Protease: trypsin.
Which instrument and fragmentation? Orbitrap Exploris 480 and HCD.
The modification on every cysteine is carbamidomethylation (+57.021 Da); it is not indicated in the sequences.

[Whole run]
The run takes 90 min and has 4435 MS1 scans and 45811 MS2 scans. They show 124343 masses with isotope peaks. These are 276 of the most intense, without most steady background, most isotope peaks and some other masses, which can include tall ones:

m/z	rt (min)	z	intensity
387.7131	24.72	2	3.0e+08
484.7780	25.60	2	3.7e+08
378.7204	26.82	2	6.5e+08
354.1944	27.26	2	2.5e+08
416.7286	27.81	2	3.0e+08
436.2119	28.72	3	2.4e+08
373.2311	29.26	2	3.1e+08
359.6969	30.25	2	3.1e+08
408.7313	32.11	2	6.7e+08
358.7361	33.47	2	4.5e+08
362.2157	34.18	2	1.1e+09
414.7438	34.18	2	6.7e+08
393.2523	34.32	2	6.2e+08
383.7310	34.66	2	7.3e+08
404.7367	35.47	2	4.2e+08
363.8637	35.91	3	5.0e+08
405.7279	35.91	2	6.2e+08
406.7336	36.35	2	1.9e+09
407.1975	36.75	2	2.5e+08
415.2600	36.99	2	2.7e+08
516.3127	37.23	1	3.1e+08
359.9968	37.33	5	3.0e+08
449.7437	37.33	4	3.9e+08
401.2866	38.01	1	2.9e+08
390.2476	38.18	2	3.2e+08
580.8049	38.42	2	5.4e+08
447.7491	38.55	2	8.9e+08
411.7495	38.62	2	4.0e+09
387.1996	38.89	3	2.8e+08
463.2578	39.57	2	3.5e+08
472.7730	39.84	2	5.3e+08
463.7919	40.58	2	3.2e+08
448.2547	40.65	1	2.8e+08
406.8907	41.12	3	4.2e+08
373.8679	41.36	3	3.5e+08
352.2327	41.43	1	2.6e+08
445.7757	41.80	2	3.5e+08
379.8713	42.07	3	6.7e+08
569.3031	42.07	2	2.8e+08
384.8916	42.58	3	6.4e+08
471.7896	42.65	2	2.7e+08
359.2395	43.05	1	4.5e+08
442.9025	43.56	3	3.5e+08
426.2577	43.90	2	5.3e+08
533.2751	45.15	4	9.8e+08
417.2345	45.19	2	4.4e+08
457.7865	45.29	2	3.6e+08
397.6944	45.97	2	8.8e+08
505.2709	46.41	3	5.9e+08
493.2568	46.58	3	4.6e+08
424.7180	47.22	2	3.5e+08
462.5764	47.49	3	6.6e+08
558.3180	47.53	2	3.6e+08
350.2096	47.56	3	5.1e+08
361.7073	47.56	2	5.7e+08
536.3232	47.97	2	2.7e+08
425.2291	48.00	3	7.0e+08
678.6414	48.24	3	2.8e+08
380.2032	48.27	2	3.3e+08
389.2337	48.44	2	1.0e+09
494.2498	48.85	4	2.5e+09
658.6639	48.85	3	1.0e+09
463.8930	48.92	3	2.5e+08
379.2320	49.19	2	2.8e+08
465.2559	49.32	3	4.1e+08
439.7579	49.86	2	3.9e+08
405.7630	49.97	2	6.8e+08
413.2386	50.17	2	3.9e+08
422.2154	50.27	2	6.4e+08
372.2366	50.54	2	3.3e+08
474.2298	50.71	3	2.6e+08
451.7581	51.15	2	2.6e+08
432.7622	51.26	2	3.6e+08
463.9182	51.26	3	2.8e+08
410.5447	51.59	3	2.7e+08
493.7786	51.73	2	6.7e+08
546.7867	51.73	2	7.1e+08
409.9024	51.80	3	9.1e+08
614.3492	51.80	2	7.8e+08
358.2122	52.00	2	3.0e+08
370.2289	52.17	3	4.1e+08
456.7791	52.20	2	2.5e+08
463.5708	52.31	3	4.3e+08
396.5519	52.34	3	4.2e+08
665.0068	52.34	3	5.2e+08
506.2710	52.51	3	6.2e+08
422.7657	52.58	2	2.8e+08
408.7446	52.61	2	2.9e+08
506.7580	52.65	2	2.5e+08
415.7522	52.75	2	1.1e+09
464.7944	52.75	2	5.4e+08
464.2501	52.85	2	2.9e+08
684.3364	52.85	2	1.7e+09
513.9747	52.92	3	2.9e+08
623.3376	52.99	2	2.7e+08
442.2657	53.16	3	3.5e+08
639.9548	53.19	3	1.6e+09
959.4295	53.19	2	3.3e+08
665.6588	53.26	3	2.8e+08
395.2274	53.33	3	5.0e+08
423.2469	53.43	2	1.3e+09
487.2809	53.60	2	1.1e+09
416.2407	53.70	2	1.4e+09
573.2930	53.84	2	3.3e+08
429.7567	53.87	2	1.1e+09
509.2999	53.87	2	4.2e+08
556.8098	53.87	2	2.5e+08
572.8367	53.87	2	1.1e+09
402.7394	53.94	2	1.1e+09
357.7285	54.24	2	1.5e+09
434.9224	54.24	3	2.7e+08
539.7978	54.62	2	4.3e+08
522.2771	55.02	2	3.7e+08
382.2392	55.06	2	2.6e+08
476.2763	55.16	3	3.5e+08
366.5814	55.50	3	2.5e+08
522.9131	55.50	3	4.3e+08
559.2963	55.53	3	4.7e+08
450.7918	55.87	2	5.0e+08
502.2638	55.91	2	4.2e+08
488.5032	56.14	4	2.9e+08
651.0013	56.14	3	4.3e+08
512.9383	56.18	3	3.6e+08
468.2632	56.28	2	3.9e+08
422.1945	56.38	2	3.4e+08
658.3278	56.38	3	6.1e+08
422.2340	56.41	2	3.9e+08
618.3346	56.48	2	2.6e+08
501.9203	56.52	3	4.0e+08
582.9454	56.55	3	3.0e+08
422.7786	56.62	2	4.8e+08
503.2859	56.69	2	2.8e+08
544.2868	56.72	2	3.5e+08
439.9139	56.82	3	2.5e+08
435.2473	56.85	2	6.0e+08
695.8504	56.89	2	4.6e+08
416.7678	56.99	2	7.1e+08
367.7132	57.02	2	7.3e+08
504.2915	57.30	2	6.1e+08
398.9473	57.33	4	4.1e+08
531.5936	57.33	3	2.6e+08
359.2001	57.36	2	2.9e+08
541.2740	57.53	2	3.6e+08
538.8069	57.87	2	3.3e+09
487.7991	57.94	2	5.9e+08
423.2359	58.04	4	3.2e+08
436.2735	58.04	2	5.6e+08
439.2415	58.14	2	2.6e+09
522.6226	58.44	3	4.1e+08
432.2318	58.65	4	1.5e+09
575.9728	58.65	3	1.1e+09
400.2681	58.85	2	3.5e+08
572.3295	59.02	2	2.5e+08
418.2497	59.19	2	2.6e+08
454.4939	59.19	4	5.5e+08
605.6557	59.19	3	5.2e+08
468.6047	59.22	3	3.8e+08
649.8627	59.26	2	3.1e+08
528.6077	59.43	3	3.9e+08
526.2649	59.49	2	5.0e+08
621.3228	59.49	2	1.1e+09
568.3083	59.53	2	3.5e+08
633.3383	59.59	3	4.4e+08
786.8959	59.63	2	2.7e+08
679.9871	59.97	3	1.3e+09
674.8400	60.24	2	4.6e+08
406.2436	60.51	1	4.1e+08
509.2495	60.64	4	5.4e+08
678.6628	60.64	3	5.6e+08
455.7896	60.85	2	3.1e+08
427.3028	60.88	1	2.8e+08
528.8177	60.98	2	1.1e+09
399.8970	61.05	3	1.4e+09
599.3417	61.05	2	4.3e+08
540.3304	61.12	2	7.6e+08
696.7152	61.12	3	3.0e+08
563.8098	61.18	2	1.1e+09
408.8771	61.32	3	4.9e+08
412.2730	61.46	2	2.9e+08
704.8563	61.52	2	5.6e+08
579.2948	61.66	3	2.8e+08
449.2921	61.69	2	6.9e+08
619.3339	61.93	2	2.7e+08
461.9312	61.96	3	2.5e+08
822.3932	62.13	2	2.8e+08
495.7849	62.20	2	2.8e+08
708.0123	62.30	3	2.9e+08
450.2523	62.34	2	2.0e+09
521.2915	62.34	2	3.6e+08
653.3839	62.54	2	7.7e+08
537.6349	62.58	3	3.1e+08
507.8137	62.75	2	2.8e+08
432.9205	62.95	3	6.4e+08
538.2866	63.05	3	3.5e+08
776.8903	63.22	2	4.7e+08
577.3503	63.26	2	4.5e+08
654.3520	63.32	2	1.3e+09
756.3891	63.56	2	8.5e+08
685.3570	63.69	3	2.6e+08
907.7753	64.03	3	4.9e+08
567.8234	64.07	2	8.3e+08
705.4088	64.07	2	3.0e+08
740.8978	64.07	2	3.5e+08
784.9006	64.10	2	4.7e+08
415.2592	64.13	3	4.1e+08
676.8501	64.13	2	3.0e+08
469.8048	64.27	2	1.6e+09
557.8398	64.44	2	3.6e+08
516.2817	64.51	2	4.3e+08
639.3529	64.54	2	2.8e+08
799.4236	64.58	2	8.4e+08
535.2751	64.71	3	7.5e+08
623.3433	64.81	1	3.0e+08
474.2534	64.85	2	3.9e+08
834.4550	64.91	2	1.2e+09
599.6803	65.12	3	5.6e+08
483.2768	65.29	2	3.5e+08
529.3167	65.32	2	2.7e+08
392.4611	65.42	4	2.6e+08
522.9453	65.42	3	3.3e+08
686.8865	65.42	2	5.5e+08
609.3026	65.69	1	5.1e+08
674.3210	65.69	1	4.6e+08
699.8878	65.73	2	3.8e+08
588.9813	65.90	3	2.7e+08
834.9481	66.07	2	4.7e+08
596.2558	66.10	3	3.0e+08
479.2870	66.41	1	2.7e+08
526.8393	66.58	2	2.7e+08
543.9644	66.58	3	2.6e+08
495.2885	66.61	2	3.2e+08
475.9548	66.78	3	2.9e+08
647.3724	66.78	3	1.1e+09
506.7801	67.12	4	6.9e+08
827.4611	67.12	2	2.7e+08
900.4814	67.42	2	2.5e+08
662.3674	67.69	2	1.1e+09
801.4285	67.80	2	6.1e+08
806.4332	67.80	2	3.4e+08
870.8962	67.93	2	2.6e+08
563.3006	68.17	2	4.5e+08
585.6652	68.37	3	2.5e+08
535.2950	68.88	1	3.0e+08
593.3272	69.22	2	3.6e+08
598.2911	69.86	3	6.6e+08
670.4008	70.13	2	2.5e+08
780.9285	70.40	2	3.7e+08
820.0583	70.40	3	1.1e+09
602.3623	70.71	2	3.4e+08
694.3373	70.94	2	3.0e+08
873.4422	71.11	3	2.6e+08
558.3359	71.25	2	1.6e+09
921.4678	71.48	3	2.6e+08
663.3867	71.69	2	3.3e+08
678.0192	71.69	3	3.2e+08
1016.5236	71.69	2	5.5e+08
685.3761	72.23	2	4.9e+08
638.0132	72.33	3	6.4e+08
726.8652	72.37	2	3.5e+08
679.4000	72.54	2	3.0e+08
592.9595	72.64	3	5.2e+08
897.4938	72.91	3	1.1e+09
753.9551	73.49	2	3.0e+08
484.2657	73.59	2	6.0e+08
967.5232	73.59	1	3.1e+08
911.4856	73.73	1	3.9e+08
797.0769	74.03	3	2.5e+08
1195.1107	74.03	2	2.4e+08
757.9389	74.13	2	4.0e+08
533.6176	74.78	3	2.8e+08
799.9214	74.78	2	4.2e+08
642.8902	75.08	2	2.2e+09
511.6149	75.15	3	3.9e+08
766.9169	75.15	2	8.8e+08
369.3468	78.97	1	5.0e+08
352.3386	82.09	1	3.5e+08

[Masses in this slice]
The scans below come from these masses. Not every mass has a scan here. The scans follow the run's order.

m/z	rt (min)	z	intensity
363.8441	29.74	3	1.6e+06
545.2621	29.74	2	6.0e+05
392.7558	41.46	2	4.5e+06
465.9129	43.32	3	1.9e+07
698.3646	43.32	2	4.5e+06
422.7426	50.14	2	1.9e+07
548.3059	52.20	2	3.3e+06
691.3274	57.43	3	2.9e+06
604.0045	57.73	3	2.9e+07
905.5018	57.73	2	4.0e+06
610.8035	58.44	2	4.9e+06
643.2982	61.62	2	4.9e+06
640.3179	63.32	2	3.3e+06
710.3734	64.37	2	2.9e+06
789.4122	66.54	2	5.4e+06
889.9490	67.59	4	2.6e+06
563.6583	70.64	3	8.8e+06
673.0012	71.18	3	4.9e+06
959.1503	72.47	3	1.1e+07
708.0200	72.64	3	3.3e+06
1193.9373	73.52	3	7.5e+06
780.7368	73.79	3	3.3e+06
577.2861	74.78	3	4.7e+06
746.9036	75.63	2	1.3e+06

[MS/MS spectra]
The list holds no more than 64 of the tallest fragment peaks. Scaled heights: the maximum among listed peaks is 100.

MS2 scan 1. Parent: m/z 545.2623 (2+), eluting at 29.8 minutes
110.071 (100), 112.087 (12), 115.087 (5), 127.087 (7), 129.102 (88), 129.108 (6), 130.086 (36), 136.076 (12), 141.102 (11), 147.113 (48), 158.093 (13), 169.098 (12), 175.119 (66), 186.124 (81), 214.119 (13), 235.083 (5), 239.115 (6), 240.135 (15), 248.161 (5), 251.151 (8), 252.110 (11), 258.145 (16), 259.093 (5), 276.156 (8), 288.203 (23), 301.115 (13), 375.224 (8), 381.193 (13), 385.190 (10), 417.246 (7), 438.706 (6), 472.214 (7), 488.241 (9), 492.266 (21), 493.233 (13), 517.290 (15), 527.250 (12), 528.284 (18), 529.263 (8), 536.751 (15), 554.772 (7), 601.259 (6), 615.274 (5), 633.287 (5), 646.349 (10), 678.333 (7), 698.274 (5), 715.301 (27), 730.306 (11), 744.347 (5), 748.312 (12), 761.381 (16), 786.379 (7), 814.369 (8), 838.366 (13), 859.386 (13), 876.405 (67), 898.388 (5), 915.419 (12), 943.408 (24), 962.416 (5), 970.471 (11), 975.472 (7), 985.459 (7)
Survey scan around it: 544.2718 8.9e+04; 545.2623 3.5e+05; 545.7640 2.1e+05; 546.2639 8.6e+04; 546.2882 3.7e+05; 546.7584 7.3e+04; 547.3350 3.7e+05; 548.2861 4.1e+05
Fragment matches:
112.087,R-NH3 immonium
129.102,y1-H2O
130.086,y1-NH3
147.113,y1
186.124,a2
214.119,b2
258.145,y2-H2O
276.156,y2
375.224,y3
381.193,y6^2+
438.706,y7^2+
472.214,b8^2+
488.241,y8^2+
536.751,prec-NH3^2+
646.349,y5
698.274,b6-NH3
715.301,b6
744.347,y6-NH3
761.381,y6
786.379,a7
814.369,b7
859.386,y7-NH3
876.405,y7
915.419,a8
943.408,b8
975.472,y8
Best candidate: NVDDRDVEK, confident

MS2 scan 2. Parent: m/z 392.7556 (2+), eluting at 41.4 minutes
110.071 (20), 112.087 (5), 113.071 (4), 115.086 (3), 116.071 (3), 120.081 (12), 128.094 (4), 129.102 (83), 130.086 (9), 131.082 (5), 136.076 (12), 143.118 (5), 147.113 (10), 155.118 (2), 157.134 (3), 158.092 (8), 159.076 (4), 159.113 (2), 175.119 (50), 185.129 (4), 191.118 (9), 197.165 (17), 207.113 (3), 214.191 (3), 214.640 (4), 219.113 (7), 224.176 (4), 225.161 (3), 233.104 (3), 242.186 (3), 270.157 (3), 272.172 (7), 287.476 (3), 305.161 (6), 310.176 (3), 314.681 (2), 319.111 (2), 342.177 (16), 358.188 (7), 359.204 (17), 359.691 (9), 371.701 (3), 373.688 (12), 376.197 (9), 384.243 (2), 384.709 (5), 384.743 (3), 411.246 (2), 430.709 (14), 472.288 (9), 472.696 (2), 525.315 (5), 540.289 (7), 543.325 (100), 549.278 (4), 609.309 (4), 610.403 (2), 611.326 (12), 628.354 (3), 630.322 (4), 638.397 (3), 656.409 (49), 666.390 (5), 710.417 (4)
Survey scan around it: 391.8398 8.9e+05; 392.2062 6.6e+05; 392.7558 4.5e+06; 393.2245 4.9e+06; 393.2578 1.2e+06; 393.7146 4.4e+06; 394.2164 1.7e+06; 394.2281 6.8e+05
Fragment matches:
112.087,R-NH3 immonium
157.134,int(IA-CO)
158.092,y1-NH3
175.119,y1
185.129,int(IA)
214.191,a2
224.176,b2-H2O
225.161,b2-NH3
242.186,b2
342.177,y3-NH3
359.204,y3
384.243,prec-NH3^2+
472.288,y4
525.315,y5-H2O
543.325,y5
638.397,y6-H2O
656.409,y6
Best candidate: KIALPSR, confident

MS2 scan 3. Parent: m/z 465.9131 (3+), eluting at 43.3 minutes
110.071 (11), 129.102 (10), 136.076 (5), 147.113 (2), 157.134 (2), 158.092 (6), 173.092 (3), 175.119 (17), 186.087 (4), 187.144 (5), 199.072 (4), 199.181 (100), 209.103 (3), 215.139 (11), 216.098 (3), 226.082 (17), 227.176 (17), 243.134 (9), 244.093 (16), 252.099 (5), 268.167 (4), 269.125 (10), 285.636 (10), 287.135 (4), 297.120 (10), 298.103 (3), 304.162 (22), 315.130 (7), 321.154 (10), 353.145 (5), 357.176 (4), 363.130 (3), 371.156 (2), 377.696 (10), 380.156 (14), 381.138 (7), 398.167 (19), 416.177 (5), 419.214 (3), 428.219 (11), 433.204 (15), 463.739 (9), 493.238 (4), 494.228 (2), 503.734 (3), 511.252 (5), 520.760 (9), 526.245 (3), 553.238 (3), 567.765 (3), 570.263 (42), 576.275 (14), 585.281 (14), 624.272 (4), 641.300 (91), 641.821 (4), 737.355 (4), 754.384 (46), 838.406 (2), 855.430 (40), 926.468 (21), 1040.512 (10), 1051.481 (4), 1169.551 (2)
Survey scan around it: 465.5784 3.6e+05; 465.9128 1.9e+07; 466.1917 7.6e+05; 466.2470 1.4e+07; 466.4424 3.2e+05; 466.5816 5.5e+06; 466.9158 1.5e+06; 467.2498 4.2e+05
Fragment matches:
110.071,H immonium
158.092,y1-NH3
173.092,int(AT)
175.119,y1
186.087,int(NA)
187.144,int(TI-CO)
199.181,a2
209.103,int(AH)
215.139,int(TI)
216.098,int(EN-CO)
226.082,int(EN-H2O)
227.176,b2
243.134,int(IE)
244.093,int(EN)
285.636,y4^2+
287.135,y2-NH3
297.120,int(ENA-H2O)
304.162,y2
315.130,int(ENA)
321.154,y5^2+
357.176,int(IEN)
377.696,y6^2+
416.177,y3-NH3
419.214,y7-H2O^2+
428.219,y7^2+
433.204,y3
463.739,y8^2+
520.760,y9^2+
553.238,y4-NH3
570.263,y4
576.275,y10-H2O^2+
585.281,y10^2+
624.272,y5-NH3
641.300,y5
641.821,y11^2+
737.355,y6-NH3
754.384,y6
838.406,y7-NH3
855.430,y7
926.468,y8
1040.512,y9
1169.551,y10
Best candidate: LIENATIAHEER, confident

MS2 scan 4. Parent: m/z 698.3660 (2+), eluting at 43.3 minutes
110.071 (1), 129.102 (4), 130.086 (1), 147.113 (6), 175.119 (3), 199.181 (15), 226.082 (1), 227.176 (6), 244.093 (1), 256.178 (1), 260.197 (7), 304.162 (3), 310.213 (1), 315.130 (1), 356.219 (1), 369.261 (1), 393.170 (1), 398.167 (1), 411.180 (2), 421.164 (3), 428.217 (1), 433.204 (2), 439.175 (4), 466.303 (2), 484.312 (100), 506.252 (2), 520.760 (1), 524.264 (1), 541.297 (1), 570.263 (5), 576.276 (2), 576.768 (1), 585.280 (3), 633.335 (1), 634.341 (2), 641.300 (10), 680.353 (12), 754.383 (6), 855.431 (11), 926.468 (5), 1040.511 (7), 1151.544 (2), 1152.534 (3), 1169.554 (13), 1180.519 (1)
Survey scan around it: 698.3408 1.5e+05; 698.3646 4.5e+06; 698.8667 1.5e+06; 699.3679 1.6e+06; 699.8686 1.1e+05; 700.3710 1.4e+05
Same neutral mass as scan 3, in a different charge state and at about the same time. Recurring here: scan 3's y6, y7, y7^2+, y8, y9, y9^2+, y10 and y10^2+.
Fragment matches:
110.071,H immonium
175.119,y1
199.181,a2
227.176,b2
304.162,y2
315.130,int(ENA)
356.219,b3
428.217,y7^2+
433.204,y3
520.760,y9^2+
541.297,b5
570.263,y4
576.276,y10-H2O^2+
576.768,y10-NH3^2+
585.280,y10^2+
641.300,y5
754.383,y6
855.431,y7
926.468,y8
1040.511,y9
1151.544,y10-H2O
1152.534,y10-NH3
1169.554,y10
Best candidate: LIENATIAHEER, confident

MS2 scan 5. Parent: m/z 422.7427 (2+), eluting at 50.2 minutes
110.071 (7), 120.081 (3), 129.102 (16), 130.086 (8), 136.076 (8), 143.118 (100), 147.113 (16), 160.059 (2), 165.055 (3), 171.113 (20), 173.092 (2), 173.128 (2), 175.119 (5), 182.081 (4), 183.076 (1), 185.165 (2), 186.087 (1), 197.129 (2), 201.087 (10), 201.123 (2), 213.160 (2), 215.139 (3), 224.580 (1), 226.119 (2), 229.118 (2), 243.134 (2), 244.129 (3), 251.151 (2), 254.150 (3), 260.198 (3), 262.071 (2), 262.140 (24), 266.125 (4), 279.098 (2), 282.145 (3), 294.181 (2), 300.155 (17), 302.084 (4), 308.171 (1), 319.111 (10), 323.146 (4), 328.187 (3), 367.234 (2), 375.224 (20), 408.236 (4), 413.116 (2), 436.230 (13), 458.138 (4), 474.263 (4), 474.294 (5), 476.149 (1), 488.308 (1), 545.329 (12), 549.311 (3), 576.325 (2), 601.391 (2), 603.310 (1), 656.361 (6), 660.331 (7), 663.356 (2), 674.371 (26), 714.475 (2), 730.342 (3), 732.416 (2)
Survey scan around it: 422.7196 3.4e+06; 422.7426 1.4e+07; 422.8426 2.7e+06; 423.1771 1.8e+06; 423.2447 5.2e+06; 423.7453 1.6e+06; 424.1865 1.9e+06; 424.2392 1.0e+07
Fragment matches:
129.102,y1-H2O
130.086,y1-NH3
143.118,a2
147.113,y1
171.113,b2
173.092,int(EA-CO)
183.076,int(EA-H2O)
185.165,int(VI-CO)
201.087,int(EA)
201.123,int(ID-CO)
213.160,int(VI)
215.139,int(IE-CO)
229.118,int(ID)
243.134,int(IE)
244.129,y2-H2O
262.140,y2
282.145,b3-H2O
300.155,b3
328.187,int(VID)
375.224,y3
474.294,y4
545.329,y5
656.361,y6-H2O
674.371,y6
Best candidate: GIEAVIDK, confident

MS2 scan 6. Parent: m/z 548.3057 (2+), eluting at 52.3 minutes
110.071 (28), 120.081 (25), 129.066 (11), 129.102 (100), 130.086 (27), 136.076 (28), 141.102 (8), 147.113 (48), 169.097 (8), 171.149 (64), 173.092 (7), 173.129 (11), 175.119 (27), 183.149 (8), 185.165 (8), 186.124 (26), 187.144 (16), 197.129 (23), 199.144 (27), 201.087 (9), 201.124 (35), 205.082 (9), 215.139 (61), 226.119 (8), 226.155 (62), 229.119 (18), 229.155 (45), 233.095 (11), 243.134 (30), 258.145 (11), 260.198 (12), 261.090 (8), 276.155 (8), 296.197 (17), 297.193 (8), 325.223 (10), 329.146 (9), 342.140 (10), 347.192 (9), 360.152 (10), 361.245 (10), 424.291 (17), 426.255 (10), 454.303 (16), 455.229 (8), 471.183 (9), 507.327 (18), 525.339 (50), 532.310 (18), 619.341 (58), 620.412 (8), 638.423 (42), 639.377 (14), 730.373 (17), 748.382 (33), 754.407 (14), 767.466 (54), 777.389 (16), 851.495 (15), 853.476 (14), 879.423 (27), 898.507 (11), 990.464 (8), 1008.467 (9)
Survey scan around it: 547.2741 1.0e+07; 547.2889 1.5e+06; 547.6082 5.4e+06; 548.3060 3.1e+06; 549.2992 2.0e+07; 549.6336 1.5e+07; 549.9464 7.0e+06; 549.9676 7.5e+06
Fragment matches:
215.139,a2
229.155,y2
243.134,b2
454.303,y4
525.339,y5
639.377,y6
754.407,y7
853.476,y8
Best candidate: ELVDNAPKPI, confident

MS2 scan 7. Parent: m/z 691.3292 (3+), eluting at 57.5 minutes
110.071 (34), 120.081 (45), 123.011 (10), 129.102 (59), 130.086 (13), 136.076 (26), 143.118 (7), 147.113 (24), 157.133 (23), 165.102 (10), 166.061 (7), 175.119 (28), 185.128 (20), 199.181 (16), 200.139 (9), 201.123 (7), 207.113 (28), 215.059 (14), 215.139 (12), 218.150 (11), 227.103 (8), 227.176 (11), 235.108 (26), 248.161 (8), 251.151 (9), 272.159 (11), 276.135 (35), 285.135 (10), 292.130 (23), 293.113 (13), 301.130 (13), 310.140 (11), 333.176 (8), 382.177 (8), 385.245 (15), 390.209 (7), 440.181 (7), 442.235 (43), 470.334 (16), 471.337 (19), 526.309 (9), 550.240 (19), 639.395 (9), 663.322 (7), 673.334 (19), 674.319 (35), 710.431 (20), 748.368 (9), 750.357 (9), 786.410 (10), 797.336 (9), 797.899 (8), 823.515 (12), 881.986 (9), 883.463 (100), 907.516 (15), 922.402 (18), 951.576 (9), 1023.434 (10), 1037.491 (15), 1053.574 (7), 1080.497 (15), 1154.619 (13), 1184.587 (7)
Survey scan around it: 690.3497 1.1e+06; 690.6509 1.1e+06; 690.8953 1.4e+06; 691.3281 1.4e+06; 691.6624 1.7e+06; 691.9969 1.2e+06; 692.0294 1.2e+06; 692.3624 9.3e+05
Fragment matches:
110.071,H immonium
175.119,y1
200.139,a2
390.209,y4
550.240,y5
663.322,y6
750.357,y7
922.402,y9
1037.491,b9
Best candidate: NLTHVEVDELGDSLCGASR, probable

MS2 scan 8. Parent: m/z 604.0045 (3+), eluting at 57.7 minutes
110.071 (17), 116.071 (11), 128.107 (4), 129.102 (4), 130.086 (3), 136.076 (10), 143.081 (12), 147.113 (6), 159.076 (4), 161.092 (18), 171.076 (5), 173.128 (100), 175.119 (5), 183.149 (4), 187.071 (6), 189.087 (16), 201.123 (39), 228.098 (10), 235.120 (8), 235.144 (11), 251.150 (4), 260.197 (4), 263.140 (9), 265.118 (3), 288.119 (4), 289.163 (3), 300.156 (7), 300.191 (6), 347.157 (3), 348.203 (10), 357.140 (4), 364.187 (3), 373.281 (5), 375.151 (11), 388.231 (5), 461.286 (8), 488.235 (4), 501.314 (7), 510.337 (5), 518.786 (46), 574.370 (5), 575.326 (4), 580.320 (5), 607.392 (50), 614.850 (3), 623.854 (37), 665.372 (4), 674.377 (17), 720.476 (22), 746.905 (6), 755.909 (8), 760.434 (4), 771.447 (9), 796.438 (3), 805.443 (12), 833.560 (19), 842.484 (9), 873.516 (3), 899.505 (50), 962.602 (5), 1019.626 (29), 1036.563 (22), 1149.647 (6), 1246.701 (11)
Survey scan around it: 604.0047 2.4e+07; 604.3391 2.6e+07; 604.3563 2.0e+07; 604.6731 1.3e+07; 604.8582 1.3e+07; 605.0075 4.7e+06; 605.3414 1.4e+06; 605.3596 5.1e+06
Fragment matches:
110.071,H immonium
136.076,Y immonium
173.128,a2
175.119,y1
201.123,b2
235.144,int(VY-CO)
251.150,int(LH)
263.140,int(VY)
265.118,int(YT)
289.163,y2
300.191,b3
348.203,int(PLH)
364.187,int(VYT)
388.231,y3
501.314,y4
518.786,y10^2+
575.326,y11^2+
623.854,y12^2+
665.372,y13-H2O^2+
674.377,y13^2+
746.905,y14-H2O^2+
755.909,y14^2+
771.447,y7
796.438,y15-H2O^2+
805.443,y15^2+
842.484,y8
899.505,y9
1036.563,y10
1149.647,y11
1246.701,y12
Best candidate: SIVYTPLHGAGNVLVNR, confident
Probable second peptide in the scan: STGEILPHLLK, 2+, precursor 604.36. Ions: y1 147.113, b2 189.087, y2 260.197, y3 373.281, b4 375.151, b5 488.235, y4 510.337, y5 607.392, y6 720.476, y7 833.560, y8 962.602, y9 1019.626

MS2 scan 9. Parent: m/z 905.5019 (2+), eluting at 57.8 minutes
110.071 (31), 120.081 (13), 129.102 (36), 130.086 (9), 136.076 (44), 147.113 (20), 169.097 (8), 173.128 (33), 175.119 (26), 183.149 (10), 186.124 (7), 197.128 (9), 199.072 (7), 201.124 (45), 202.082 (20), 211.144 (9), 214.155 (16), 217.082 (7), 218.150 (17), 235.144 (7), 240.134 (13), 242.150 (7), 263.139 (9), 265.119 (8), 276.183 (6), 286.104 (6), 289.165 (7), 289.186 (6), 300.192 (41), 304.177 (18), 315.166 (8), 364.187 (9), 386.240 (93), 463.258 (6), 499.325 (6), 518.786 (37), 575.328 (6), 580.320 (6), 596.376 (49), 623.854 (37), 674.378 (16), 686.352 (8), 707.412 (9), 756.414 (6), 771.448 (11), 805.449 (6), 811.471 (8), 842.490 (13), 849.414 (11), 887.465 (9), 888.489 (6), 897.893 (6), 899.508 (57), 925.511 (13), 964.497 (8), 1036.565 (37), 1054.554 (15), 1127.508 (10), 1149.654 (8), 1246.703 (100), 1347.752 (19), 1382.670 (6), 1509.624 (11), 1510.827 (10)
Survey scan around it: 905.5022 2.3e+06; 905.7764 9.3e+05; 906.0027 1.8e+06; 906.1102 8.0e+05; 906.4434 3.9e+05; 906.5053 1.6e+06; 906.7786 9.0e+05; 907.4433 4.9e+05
Same neutral mass as scan 8, at another charge and at about the same time. The peaks in common include scan 8's y10, y10^2+, y11, y11^2+, y12, y12^2+, y13^2+ and y15^2+.
Fragment matches:
110.071,H immonium
136.076,Y immonium
173.128,a2
175.119,y1
183.149,int(PL-CO)
201.124,b2
211.144,int(PL)
235.144,int(VY-CO)
263.139,int(VY)
265.119,int(YT)
289.165,y2
300.192,b3
364.187,int(VYT)
463.258,b4
518.786,y10^2+
575.328,y11^2+
623.854,y12^2+
674.378,y13^2+
771.448,y7
805.449,y15^2+
842.490,y8
899.508,y9
1036.565,y10
1149.654,y11
1246.703,y12
1347.752,y13
1510.827,y14
Best candidate: SIVYTPLHGAGNVLVNR, confident

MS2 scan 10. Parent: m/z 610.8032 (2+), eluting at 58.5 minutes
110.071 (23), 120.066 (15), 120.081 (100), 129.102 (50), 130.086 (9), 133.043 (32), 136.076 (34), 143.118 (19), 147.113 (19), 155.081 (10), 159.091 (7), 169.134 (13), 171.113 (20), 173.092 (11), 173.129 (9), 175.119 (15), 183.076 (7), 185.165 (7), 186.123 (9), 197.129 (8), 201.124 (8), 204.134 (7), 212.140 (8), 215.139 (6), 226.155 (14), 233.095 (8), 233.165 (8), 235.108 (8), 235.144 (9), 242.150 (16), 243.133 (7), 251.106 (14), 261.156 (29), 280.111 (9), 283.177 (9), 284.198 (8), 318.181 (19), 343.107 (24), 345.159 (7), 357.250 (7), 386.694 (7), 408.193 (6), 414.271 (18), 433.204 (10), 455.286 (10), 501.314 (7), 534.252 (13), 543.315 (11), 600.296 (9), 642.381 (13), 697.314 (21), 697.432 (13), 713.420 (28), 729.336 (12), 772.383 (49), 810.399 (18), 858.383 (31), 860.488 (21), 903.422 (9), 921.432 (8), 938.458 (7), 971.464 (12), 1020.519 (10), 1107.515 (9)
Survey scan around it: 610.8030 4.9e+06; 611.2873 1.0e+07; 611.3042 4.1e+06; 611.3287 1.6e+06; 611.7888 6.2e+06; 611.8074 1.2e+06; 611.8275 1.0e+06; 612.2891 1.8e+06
Fragment matches:
120.081,F immonium
129.102,y1-H2O
130.086,y1-NH3
143.118,a2
147.113,y1
171.113,b2
318.181,b3
386.694,y7^2+
772.383,y7
903.422,y8
1107.515,y10
Best candidate: LGFMPNEDGIK, confident

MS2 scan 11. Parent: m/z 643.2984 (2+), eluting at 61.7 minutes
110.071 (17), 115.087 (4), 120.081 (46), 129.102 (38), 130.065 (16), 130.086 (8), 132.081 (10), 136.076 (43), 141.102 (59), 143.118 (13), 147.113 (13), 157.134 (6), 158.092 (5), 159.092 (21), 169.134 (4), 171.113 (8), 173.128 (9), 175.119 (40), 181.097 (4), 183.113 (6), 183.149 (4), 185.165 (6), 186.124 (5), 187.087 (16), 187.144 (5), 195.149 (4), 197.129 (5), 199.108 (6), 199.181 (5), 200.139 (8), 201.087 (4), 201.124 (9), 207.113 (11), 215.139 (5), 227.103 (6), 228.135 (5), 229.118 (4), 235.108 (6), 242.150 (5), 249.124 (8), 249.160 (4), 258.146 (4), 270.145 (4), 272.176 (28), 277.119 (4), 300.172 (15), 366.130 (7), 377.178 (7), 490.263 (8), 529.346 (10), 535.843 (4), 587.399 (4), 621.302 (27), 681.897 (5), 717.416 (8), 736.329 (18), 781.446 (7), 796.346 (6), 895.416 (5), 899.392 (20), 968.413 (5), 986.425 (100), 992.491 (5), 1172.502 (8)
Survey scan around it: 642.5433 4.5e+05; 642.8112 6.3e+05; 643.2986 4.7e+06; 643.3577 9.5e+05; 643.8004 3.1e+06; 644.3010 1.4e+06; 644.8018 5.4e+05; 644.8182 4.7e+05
Fragment matches:
136.076,Y immonium
158.092,y1-NH3
159.092,W immonium
173.128,int(IS-CO)
175.119,y1
183.113,int(IS-H2O)
201.124,int(IS)
272.176,a2
300.172,b2
366.130,int(SYD)
377.178,y3
490.263,y4
621.302,y5
736.329,y6
899.392,y7
968.413,y8-H2O
986.425,y8
1172.502,y9
Best candidate: LWSYDMISDR, confident

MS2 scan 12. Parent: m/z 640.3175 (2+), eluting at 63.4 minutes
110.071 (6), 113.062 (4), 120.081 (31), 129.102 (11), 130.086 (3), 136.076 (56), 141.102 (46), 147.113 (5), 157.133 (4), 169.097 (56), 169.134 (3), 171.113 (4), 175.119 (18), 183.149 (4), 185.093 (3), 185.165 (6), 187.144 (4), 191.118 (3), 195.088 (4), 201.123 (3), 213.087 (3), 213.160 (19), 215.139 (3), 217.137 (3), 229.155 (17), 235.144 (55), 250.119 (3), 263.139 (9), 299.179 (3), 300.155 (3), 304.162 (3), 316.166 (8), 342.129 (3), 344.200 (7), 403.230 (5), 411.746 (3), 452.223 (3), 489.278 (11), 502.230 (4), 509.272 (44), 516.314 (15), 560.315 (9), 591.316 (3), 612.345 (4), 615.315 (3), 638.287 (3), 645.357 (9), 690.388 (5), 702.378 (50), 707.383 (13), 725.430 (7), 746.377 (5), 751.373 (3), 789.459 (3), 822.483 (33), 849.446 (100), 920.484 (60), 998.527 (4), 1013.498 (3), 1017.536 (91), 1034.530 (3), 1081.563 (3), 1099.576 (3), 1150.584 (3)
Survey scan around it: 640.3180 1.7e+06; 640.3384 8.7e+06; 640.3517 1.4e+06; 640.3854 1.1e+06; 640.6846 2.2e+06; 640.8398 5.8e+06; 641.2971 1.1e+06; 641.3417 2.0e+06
Fragment matches:
129.102,y1-H2O
130.086,y1-NH3
147.113,y1
213.087,b2-H2O
342.129,b3-H2O
591.316,y5
690.388,y6
789.459,y7
920.484,y8
1150.584,y10
Best candidate: ETEMVVAEMLK, probable
Probable second peptide in the scan: YVPAFGELVER, 2+, precursor 640.34. Ions: y1 175.119, b2 263.139, y2 304.162, y3 403.230, y4 516.314, y5 645.357, y6 702.378, y7 849.446, y9 1017.536

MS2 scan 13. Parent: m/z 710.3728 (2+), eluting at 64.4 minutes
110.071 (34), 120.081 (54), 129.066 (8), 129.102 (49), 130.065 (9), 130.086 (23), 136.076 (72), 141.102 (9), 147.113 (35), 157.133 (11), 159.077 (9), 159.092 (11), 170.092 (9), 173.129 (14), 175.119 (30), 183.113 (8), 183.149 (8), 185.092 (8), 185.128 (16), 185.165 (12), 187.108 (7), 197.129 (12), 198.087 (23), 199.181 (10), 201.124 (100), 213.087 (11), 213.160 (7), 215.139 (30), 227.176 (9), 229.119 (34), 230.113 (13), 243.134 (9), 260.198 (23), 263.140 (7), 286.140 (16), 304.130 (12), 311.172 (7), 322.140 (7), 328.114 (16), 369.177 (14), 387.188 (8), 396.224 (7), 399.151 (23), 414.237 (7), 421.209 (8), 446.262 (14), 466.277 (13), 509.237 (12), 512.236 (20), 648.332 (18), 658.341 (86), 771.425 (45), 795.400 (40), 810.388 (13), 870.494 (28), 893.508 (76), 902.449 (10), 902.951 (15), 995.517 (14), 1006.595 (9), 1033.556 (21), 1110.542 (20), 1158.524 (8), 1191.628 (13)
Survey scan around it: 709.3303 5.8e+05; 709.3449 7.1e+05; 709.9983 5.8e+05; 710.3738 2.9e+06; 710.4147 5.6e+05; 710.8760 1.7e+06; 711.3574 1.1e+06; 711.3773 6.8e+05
Fragment matches:
129.102,y1-H2O
130.086,y1-NH3
136.076,Y immonium
147.113,y1
159.077,int(GT)
185.092,int(PD-CO)
185.165,int(VL-CO)
201.124,a2
213.087,int(PD)
213.160,int(VL)
229.119,b2
260.198,y2
263.140,int(YV)
286.140,b3
304.130,int(GTY-H2O)
322.140,int(GTY)
369.177,b4-H2O
387.188,b4
399.151,int(PDAD)
421.209,int(GTYV)
446.262,y4
512.236,int(PDADL)
658.341,y6
771.425,y7
870.494,y8
1033.556,y9
1191.628,y11
Best candidate: DIGTYVLPDADLK, confident

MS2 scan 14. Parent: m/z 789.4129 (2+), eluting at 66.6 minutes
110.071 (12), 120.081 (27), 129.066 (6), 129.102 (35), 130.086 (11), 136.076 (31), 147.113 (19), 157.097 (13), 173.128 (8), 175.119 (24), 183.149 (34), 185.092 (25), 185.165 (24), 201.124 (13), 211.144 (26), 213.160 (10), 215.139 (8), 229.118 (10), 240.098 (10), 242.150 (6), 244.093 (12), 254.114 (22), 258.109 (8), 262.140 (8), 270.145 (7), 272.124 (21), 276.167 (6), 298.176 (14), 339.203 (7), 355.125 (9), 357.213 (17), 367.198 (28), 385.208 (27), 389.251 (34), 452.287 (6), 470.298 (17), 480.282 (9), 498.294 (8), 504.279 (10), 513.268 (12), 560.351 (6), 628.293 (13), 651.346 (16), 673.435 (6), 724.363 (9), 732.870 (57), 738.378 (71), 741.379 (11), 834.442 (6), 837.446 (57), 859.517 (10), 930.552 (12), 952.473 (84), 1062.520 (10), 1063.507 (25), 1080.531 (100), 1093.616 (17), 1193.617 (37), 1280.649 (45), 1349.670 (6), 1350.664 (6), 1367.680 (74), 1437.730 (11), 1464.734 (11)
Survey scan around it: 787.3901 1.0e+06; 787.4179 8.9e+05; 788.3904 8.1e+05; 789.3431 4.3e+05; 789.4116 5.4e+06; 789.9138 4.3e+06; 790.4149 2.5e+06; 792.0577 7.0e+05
Fragment matches:
120.081,F immonium
157.097,int(PS-CO)
173.128,int(SL-CO)
175.119,y1
183.149,a2
185.092,int(PS)
201.124,int(SL)
211.144,b2
215.139,int(LT)
229.118,int(DL)
242.150,int(LQ)
244.093,int(QD)
254.114,int(PSS-H2O)
272.124,int(PSS)
276.167,y2
298.176,b3
357.213,a4
367.198,b4-H2O
385.208,b4
389.251,y3
470.298,a5
480.282,b5-H2O
498.294,b5
504.279,y4
513.268,int(PSSLQ)
628.293,int(PSSLQD)
651.346,y5
732.870,y13^2+
738.378,y6
741.379,b7
837.446,y7
952.473,y8
1062.520,y9-H2O
1063.507,y9-NH3
1080.531,y9
1193.617,y10
1280.649,y11
1349.670,y12-H2O
1350.664,y12-NH3
1367.680,y12
1464.734,y13
Best candidate: LPSSLQDVSFDLTR, confident

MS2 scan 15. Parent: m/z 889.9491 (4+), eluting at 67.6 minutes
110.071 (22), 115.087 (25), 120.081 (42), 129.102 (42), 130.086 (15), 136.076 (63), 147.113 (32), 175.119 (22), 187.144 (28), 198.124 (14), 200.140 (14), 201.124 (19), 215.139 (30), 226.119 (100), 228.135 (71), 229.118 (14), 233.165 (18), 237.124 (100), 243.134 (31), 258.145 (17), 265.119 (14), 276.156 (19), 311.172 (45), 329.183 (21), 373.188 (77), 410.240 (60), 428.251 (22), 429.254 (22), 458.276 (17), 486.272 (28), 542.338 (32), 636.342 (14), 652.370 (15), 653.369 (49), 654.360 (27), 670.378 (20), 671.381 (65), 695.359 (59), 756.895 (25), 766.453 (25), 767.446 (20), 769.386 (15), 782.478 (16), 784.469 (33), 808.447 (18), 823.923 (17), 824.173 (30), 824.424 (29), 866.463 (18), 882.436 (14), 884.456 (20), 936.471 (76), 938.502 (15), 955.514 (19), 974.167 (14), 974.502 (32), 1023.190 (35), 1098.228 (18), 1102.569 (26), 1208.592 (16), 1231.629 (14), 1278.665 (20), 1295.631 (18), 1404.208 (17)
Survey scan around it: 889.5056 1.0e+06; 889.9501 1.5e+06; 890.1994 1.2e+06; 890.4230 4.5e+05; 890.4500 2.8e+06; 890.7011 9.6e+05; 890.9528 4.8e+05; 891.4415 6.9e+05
Fragment matches:
110.071,H immonium
120.081,F immonium
129.102,y1-H2O
130.086,y1-NH3
136.076,Y immonium
147.113,y1
237.124,a2
258.145,y2-H2O
265.119,b2
276.156,y2
311.172,int(VQT-H2O)
329.183,int(VQT)
373.188,int(PQF)
428.251,int(VQTV)
486.272,int(PQFI)
756.895,y13^2+
823.923,y28^4+
824.173,y28^4+ isotope
824.424,y28^4+ 2nd isotope
866.463,y7
936.471,y24^3+
974.167,y25^3+
974.502,y25^3+ isotope
1023.190,y26^3+
1098.228,y28^3+
1278.665,y11
1404.208,y24^2+
Best candidate: TYPQFIPYTDRLDYLASPHNNLAYVQTVEK, probable

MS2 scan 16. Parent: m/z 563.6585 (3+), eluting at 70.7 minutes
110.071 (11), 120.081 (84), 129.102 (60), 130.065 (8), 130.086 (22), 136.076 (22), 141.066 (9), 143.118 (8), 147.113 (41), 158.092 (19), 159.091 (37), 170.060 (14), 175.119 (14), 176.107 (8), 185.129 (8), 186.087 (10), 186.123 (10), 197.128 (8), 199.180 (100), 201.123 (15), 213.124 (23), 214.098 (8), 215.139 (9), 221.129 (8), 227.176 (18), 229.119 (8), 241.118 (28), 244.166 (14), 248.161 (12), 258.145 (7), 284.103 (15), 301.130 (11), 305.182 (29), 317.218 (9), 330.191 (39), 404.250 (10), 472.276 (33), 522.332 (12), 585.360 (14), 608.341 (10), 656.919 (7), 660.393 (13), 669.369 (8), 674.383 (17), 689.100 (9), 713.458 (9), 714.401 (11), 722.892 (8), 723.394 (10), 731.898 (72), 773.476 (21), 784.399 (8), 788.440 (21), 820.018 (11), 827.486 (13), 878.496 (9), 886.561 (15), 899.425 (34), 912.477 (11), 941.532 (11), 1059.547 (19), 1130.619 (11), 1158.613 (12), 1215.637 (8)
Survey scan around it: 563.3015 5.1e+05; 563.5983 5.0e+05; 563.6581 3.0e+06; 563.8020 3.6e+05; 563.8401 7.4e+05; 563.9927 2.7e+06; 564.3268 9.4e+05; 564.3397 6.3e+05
Fragment matches:
120.081,F immonium
129.102,y1-H2O
130.086,y1-NH3
147.113,y1
199.180,a2
227.176,b2
248.161,y2
258.145,int(VGT)
305.182,y3
404.250,y4
608.341,y6
674.383,y12^2+
722.892,y13-H2O^2+
723.394,y13-H2O^2+ isotope
731.898,y13^2+
788.440,y14^2+
Best candidate: LIDLLRDELGFVGTK, confident

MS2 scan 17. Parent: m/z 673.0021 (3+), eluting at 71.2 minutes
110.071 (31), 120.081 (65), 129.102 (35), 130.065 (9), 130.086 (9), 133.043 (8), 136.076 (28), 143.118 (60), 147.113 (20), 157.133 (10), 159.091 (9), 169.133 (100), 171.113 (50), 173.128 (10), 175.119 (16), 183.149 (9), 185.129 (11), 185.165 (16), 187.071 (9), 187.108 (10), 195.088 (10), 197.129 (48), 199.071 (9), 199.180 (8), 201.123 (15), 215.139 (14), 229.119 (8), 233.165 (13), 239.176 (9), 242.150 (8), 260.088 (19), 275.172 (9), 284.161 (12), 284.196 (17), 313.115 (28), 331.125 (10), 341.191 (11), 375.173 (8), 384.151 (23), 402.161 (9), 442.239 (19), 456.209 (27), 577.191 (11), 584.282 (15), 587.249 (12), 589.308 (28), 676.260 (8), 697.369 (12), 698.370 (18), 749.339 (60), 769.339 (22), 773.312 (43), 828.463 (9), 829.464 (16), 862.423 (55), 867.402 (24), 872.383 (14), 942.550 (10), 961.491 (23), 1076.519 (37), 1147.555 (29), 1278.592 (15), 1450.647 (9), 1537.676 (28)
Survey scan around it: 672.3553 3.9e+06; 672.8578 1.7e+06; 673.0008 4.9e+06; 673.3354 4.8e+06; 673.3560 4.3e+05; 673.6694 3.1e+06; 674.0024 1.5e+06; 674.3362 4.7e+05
Fragment matches:
110.071,H immonium
120.081,F immonium
129.102,y1-H2O
130.086,y1-NH3
133.043,C(cam) immonium
143.118,a2
147.113,y1
169.133,int(PV-CO)
171.113,b2
187.071,int(AD)
187.108,int(VS)
195.088,int(GH)
197.129,int(PV)
260.088,int(SGD)
284.161,int(PVS)
284.196,b3
341.191,y3
375.173,y6^2+
442.239,y4
456.209,int(PVSGD)
587.249,int(PVSGDM)
589.308,y5
749.339,y6
769.339,y14^2+
862.423,y7
867.402,y16^2+
961.491,y8
1076.519,y9
1147.555,y10
1278.592,y11
1450.647,y13
1537.676,y14
Best candidate: GLIPVSGDMADVLCFTGHK, confident

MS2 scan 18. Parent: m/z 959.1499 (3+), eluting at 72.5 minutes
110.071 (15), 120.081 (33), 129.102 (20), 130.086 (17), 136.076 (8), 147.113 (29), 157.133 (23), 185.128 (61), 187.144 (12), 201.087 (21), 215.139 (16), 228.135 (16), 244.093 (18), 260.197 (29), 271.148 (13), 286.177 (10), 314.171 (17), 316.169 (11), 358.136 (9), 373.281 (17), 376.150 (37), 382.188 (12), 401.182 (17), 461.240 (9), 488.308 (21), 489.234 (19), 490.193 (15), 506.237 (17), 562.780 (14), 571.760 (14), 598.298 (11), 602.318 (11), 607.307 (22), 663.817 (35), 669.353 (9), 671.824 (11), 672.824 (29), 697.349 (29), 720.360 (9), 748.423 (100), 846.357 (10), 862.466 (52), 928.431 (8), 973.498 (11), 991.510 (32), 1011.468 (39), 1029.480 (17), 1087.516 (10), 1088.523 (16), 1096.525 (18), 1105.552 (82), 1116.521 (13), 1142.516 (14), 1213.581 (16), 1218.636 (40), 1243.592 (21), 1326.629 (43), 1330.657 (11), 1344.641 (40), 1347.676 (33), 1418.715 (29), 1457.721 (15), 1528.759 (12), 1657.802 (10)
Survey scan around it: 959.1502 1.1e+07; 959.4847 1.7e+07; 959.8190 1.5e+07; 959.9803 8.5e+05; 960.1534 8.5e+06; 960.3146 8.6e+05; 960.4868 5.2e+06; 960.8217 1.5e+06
Fragment matches:
110.071,H immonium
120.081,F immonium
129.102,y1-H2O
130.086,y1-NH3
136.076,Y immonium
147.113,y1
157.133,a2
185.128,b2
187.144,y3^2+
201.087,int(AE)
215.139,int(TI)
228.135,int(LN)
244.093,int(NE)
260.197,y2
286.177,int(TIA)
314.171,int(IAE)
316.169,b3
358.136,int(NEN)
373.281,y3
376.150,int(PYD)
382.188,int(PFH)
488.308,y4
489.234,b9-H2O^2+
490.193,int(NPYD)
602.318,int(PYDIL)
663.817,b12-H2O^2+
669.353,a6
672.824,b12^2+
697.349,b6
720.360,b13-H2O^2+
748.423,y6
862.466,y7
973.498,y8-H2O
991.510,y8
1088.523,y9-NH3
1096.525,b10
1105.552,y9
1218.636,y10
1243.592,b11
1326.629,b12-H2O
1330.657,y11-NH3
1344.641,b12
1347.676,y11
1418.715,y12
1457.721,b13
1528.759,b14
1657.802,b15
Best candidate: IAMPFHPSNTFTIAELNENPYDILK, confident

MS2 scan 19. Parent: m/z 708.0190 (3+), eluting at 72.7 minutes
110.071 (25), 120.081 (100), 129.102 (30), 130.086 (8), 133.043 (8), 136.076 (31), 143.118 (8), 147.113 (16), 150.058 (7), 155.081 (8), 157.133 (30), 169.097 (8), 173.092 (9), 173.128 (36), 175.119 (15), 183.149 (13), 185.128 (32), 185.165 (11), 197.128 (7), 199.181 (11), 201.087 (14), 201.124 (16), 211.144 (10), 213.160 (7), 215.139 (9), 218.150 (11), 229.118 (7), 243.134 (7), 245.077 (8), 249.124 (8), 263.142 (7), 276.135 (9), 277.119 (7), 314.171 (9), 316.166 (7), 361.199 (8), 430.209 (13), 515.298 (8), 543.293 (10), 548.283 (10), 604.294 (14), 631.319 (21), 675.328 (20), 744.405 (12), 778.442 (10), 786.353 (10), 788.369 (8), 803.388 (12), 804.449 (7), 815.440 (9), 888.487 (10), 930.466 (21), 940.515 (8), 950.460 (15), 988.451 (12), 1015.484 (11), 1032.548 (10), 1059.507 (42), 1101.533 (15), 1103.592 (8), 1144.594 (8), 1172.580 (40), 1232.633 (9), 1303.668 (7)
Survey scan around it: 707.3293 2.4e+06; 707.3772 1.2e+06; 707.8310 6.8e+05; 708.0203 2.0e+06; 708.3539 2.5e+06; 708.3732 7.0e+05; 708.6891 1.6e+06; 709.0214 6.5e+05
Fragment matches:
120.081,F immonium
129.102,y1-H2O
130.086,y1-NH3
147.113,y1
201.124,y2-NH3
218.150,y2
314.171,int(EIA)
316.166,b5^2+
604.294,y6
631.319,b5
675.328,y7
744.405,b6
786.353,y8-NH3
803.388,y8
815.440,b7
930.466,b8
950.460,y9
1059.507,b9
1144.594,a10
1172.580,b10
Best candidate: RTFPEIADELFQAAEADAK, confident

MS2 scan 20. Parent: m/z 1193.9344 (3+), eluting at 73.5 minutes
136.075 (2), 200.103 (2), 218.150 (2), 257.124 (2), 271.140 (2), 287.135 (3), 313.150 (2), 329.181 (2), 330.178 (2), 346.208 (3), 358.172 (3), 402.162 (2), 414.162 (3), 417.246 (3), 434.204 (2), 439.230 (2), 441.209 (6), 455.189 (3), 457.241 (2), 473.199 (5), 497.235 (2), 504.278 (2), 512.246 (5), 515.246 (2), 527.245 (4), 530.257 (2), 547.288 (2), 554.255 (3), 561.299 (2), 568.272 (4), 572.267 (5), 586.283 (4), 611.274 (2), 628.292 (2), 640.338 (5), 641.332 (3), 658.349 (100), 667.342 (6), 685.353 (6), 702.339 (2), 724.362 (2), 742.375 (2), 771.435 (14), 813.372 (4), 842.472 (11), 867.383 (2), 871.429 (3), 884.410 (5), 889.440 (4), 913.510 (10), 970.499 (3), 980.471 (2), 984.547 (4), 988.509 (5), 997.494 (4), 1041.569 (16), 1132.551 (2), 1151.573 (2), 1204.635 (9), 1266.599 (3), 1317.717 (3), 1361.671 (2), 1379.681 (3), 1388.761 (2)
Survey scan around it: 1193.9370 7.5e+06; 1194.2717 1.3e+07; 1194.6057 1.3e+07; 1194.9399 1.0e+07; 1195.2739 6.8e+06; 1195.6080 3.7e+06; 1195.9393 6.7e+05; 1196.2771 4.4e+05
Fragment matches: nothing assigned
Best candidate: no confident match

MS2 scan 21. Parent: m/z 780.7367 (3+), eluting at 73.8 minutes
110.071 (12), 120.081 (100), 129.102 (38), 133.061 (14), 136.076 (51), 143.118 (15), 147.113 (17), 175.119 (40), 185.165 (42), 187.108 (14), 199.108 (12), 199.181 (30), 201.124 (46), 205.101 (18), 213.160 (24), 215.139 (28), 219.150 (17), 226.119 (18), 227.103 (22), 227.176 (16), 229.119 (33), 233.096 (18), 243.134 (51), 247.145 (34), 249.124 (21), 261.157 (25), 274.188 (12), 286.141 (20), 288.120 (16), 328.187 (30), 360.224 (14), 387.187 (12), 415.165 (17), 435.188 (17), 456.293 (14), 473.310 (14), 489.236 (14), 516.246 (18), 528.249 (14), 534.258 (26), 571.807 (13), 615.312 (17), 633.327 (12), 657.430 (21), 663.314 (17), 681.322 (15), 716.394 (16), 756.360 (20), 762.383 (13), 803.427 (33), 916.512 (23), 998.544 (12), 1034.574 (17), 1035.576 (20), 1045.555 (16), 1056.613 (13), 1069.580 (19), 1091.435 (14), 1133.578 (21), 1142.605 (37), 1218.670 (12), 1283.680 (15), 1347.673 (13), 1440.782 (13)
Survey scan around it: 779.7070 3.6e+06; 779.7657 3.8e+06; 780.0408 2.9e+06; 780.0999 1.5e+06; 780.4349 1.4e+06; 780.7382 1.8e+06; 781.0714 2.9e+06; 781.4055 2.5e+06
Fragment matches:
129.102,y1-H2O
147.113,y1
187.108,y2-NH3
205.101,a2
233.096,b2
261.157,y3
360.224,y4
473.310,y5
657.430,y7
1045.555,y21-H2O^2+
1056.613,y11
Best candidate: TMAPGMEIIDPQNDGIAILVGGK, probable

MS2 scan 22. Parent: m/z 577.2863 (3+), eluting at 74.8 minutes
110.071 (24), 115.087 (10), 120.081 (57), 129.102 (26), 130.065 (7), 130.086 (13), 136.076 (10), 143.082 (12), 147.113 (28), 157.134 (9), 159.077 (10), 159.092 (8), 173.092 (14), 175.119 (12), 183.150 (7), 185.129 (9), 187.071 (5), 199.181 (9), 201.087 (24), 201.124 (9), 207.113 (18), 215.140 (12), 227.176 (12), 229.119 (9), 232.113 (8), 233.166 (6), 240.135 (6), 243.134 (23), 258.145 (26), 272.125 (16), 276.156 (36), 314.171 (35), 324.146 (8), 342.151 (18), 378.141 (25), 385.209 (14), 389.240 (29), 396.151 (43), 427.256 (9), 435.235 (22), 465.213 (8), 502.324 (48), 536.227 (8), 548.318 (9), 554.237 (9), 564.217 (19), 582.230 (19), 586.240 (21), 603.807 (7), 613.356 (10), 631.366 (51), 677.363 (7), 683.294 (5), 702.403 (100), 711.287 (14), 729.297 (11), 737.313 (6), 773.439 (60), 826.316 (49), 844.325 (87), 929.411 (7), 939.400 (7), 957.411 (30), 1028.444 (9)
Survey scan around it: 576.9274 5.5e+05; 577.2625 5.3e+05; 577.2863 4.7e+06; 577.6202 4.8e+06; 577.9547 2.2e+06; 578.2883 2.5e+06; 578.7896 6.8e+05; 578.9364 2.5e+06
Fragment matches:
110.071,H immonium
115.087,int(AA-CO)
120.081,F immonium
129.102,y1-H2O
130.086,y1-NH3
143.082,int(AA)
147.113,y1
157.134,int(LA-CO)
159.092,W immonium
173.092,int(AE-CO)
185.129,int(LA)
199.181,int(LL-CO)
201.087,int(AE)
201.124,int(DL-CO)
215.140,int(EL-CO)
227.176,int(LL)
229.119,int(DL)
243.134,int(EL)
258.145,y2-H2O
272.125,int(AAE)
276.156,y2
314.171,int(AEL)
324.146,int(HW)
378.141,b3-H2O
385.209,int(LAAE)
389.240,y3
396.151,b3
427.256,int(AELL)
502.324,y4
554.237,a4
564.217,b4-H2O
582.230,b4
586.240,int(HWFD)
613.356,y5-H2O
631.366,y5
702.403,y6
711.287,b5-H2O
729.297,b5
773.439,y7
826.316,b6-H2O
844.325,b6
929.411,a7
939.400,b7-H2O
957.411,b7
1028.444,b8
Best candidate: EEHWFDLAAELLEK, confident

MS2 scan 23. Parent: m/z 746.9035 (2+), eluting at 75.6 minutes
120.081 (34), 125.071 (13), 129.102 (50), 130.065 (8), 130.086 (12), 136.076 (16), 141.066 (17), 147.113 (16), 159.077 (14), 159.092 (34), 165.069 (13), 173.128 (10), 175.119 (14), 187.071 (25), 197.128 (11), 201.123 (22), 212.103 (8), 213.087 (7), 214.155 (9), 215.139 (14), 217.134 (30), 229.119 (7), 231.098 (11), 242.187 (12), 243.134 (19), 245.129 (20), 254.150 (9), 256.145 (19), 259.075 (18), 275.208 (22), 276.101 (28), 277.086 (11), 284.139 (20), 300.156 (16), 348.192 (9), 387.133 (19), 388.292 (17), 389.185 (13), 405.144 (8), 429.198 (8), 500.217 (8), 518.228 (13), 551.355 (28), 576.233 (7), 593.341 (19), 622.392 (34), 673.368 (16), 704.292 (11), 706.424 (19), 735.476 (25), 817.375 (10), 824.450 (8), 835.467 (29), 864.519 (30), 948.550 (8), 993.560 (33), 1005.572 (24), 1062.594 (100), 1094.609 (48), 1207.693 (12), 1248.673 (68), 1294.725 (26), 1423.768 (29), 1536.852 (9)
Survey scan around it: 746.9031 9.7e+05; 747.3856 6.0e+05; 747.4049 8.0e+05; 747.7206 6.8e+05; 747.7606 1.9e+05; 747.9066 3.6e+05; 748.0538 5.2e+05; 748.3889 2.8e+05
Fragment matches:
120.081,F immonium
159.092,W immonium
175.119,y1
217.134,a2
245.129,b2
593.341,y5
673.368,y12^2+
706.424,y6
835.467,y7
948.550,y8
1005.572,y9
1062.594,y10
1248.673,y11
Best candidate: FPWGGIELGFTLR, confident
Probable second peptide in the scan: ADLEM[+15.9949]QIESLTEELAYLKK, 3+, precursor 747.38. Ions: y1 147.113, b2 187.071, y2 275.208, b3 300.156, y3 388.292, b4 429.198, y4 551.355, b5 576.233, y5 622.392, b6 704.292, y6 735.476, b7 817.375, y7 864.519, y8 993.560, y9 1094.609, y10 1207.693, y11 1294.725, y12 1423.768, y13 1536.852

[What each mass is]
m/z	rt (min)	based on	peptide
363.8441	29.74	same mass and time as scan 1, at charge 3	NVDDRDVEK
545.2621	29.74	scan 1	NVDDRDVEK
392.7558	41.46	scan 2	KIALPSR
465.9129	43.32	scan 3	LIENATIAHEER
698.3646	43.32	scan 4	LIENATIAHEER
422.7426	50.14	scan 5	GIEAVIDK
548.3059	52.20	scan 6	ELVDNAPKPI
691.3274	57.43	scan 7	NLTHVEVDELGDSLCGASR
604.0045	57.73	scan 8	SIVYTPLHGAGNVLVNR
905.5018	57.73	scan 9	SIVYTPLHGAGNVLVNR
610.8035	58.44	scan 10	LGFMPNEDGIK
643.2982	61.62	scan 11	LWSYDMISDR
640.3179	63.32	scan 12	ETEMVVAEMLK
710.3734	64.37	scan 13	DIGTYVLPDADLK
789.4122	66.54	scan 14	LPSSLQDVSFDLTR
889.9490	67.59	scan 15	TYPQFIPYTDRLDYLASPHNNLAYVQTVEK
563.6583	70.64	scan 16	LIDLLRDELGFVGTK
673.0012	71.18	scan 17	GLIPVSGDMADVLCFTGHK
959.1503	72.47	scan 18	IAMPFHPSNTFTIAELNENPYDILK
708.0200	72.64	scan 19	RTFPEIADELFQAAEADAK
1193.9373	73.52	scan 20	unknown
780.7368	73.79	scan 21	TMAPGMEIIDPQNDGIAILVGGK
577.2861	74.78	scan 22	EEHWFDLAAELLEK
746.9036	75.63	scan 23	FPWGGIELGFTLR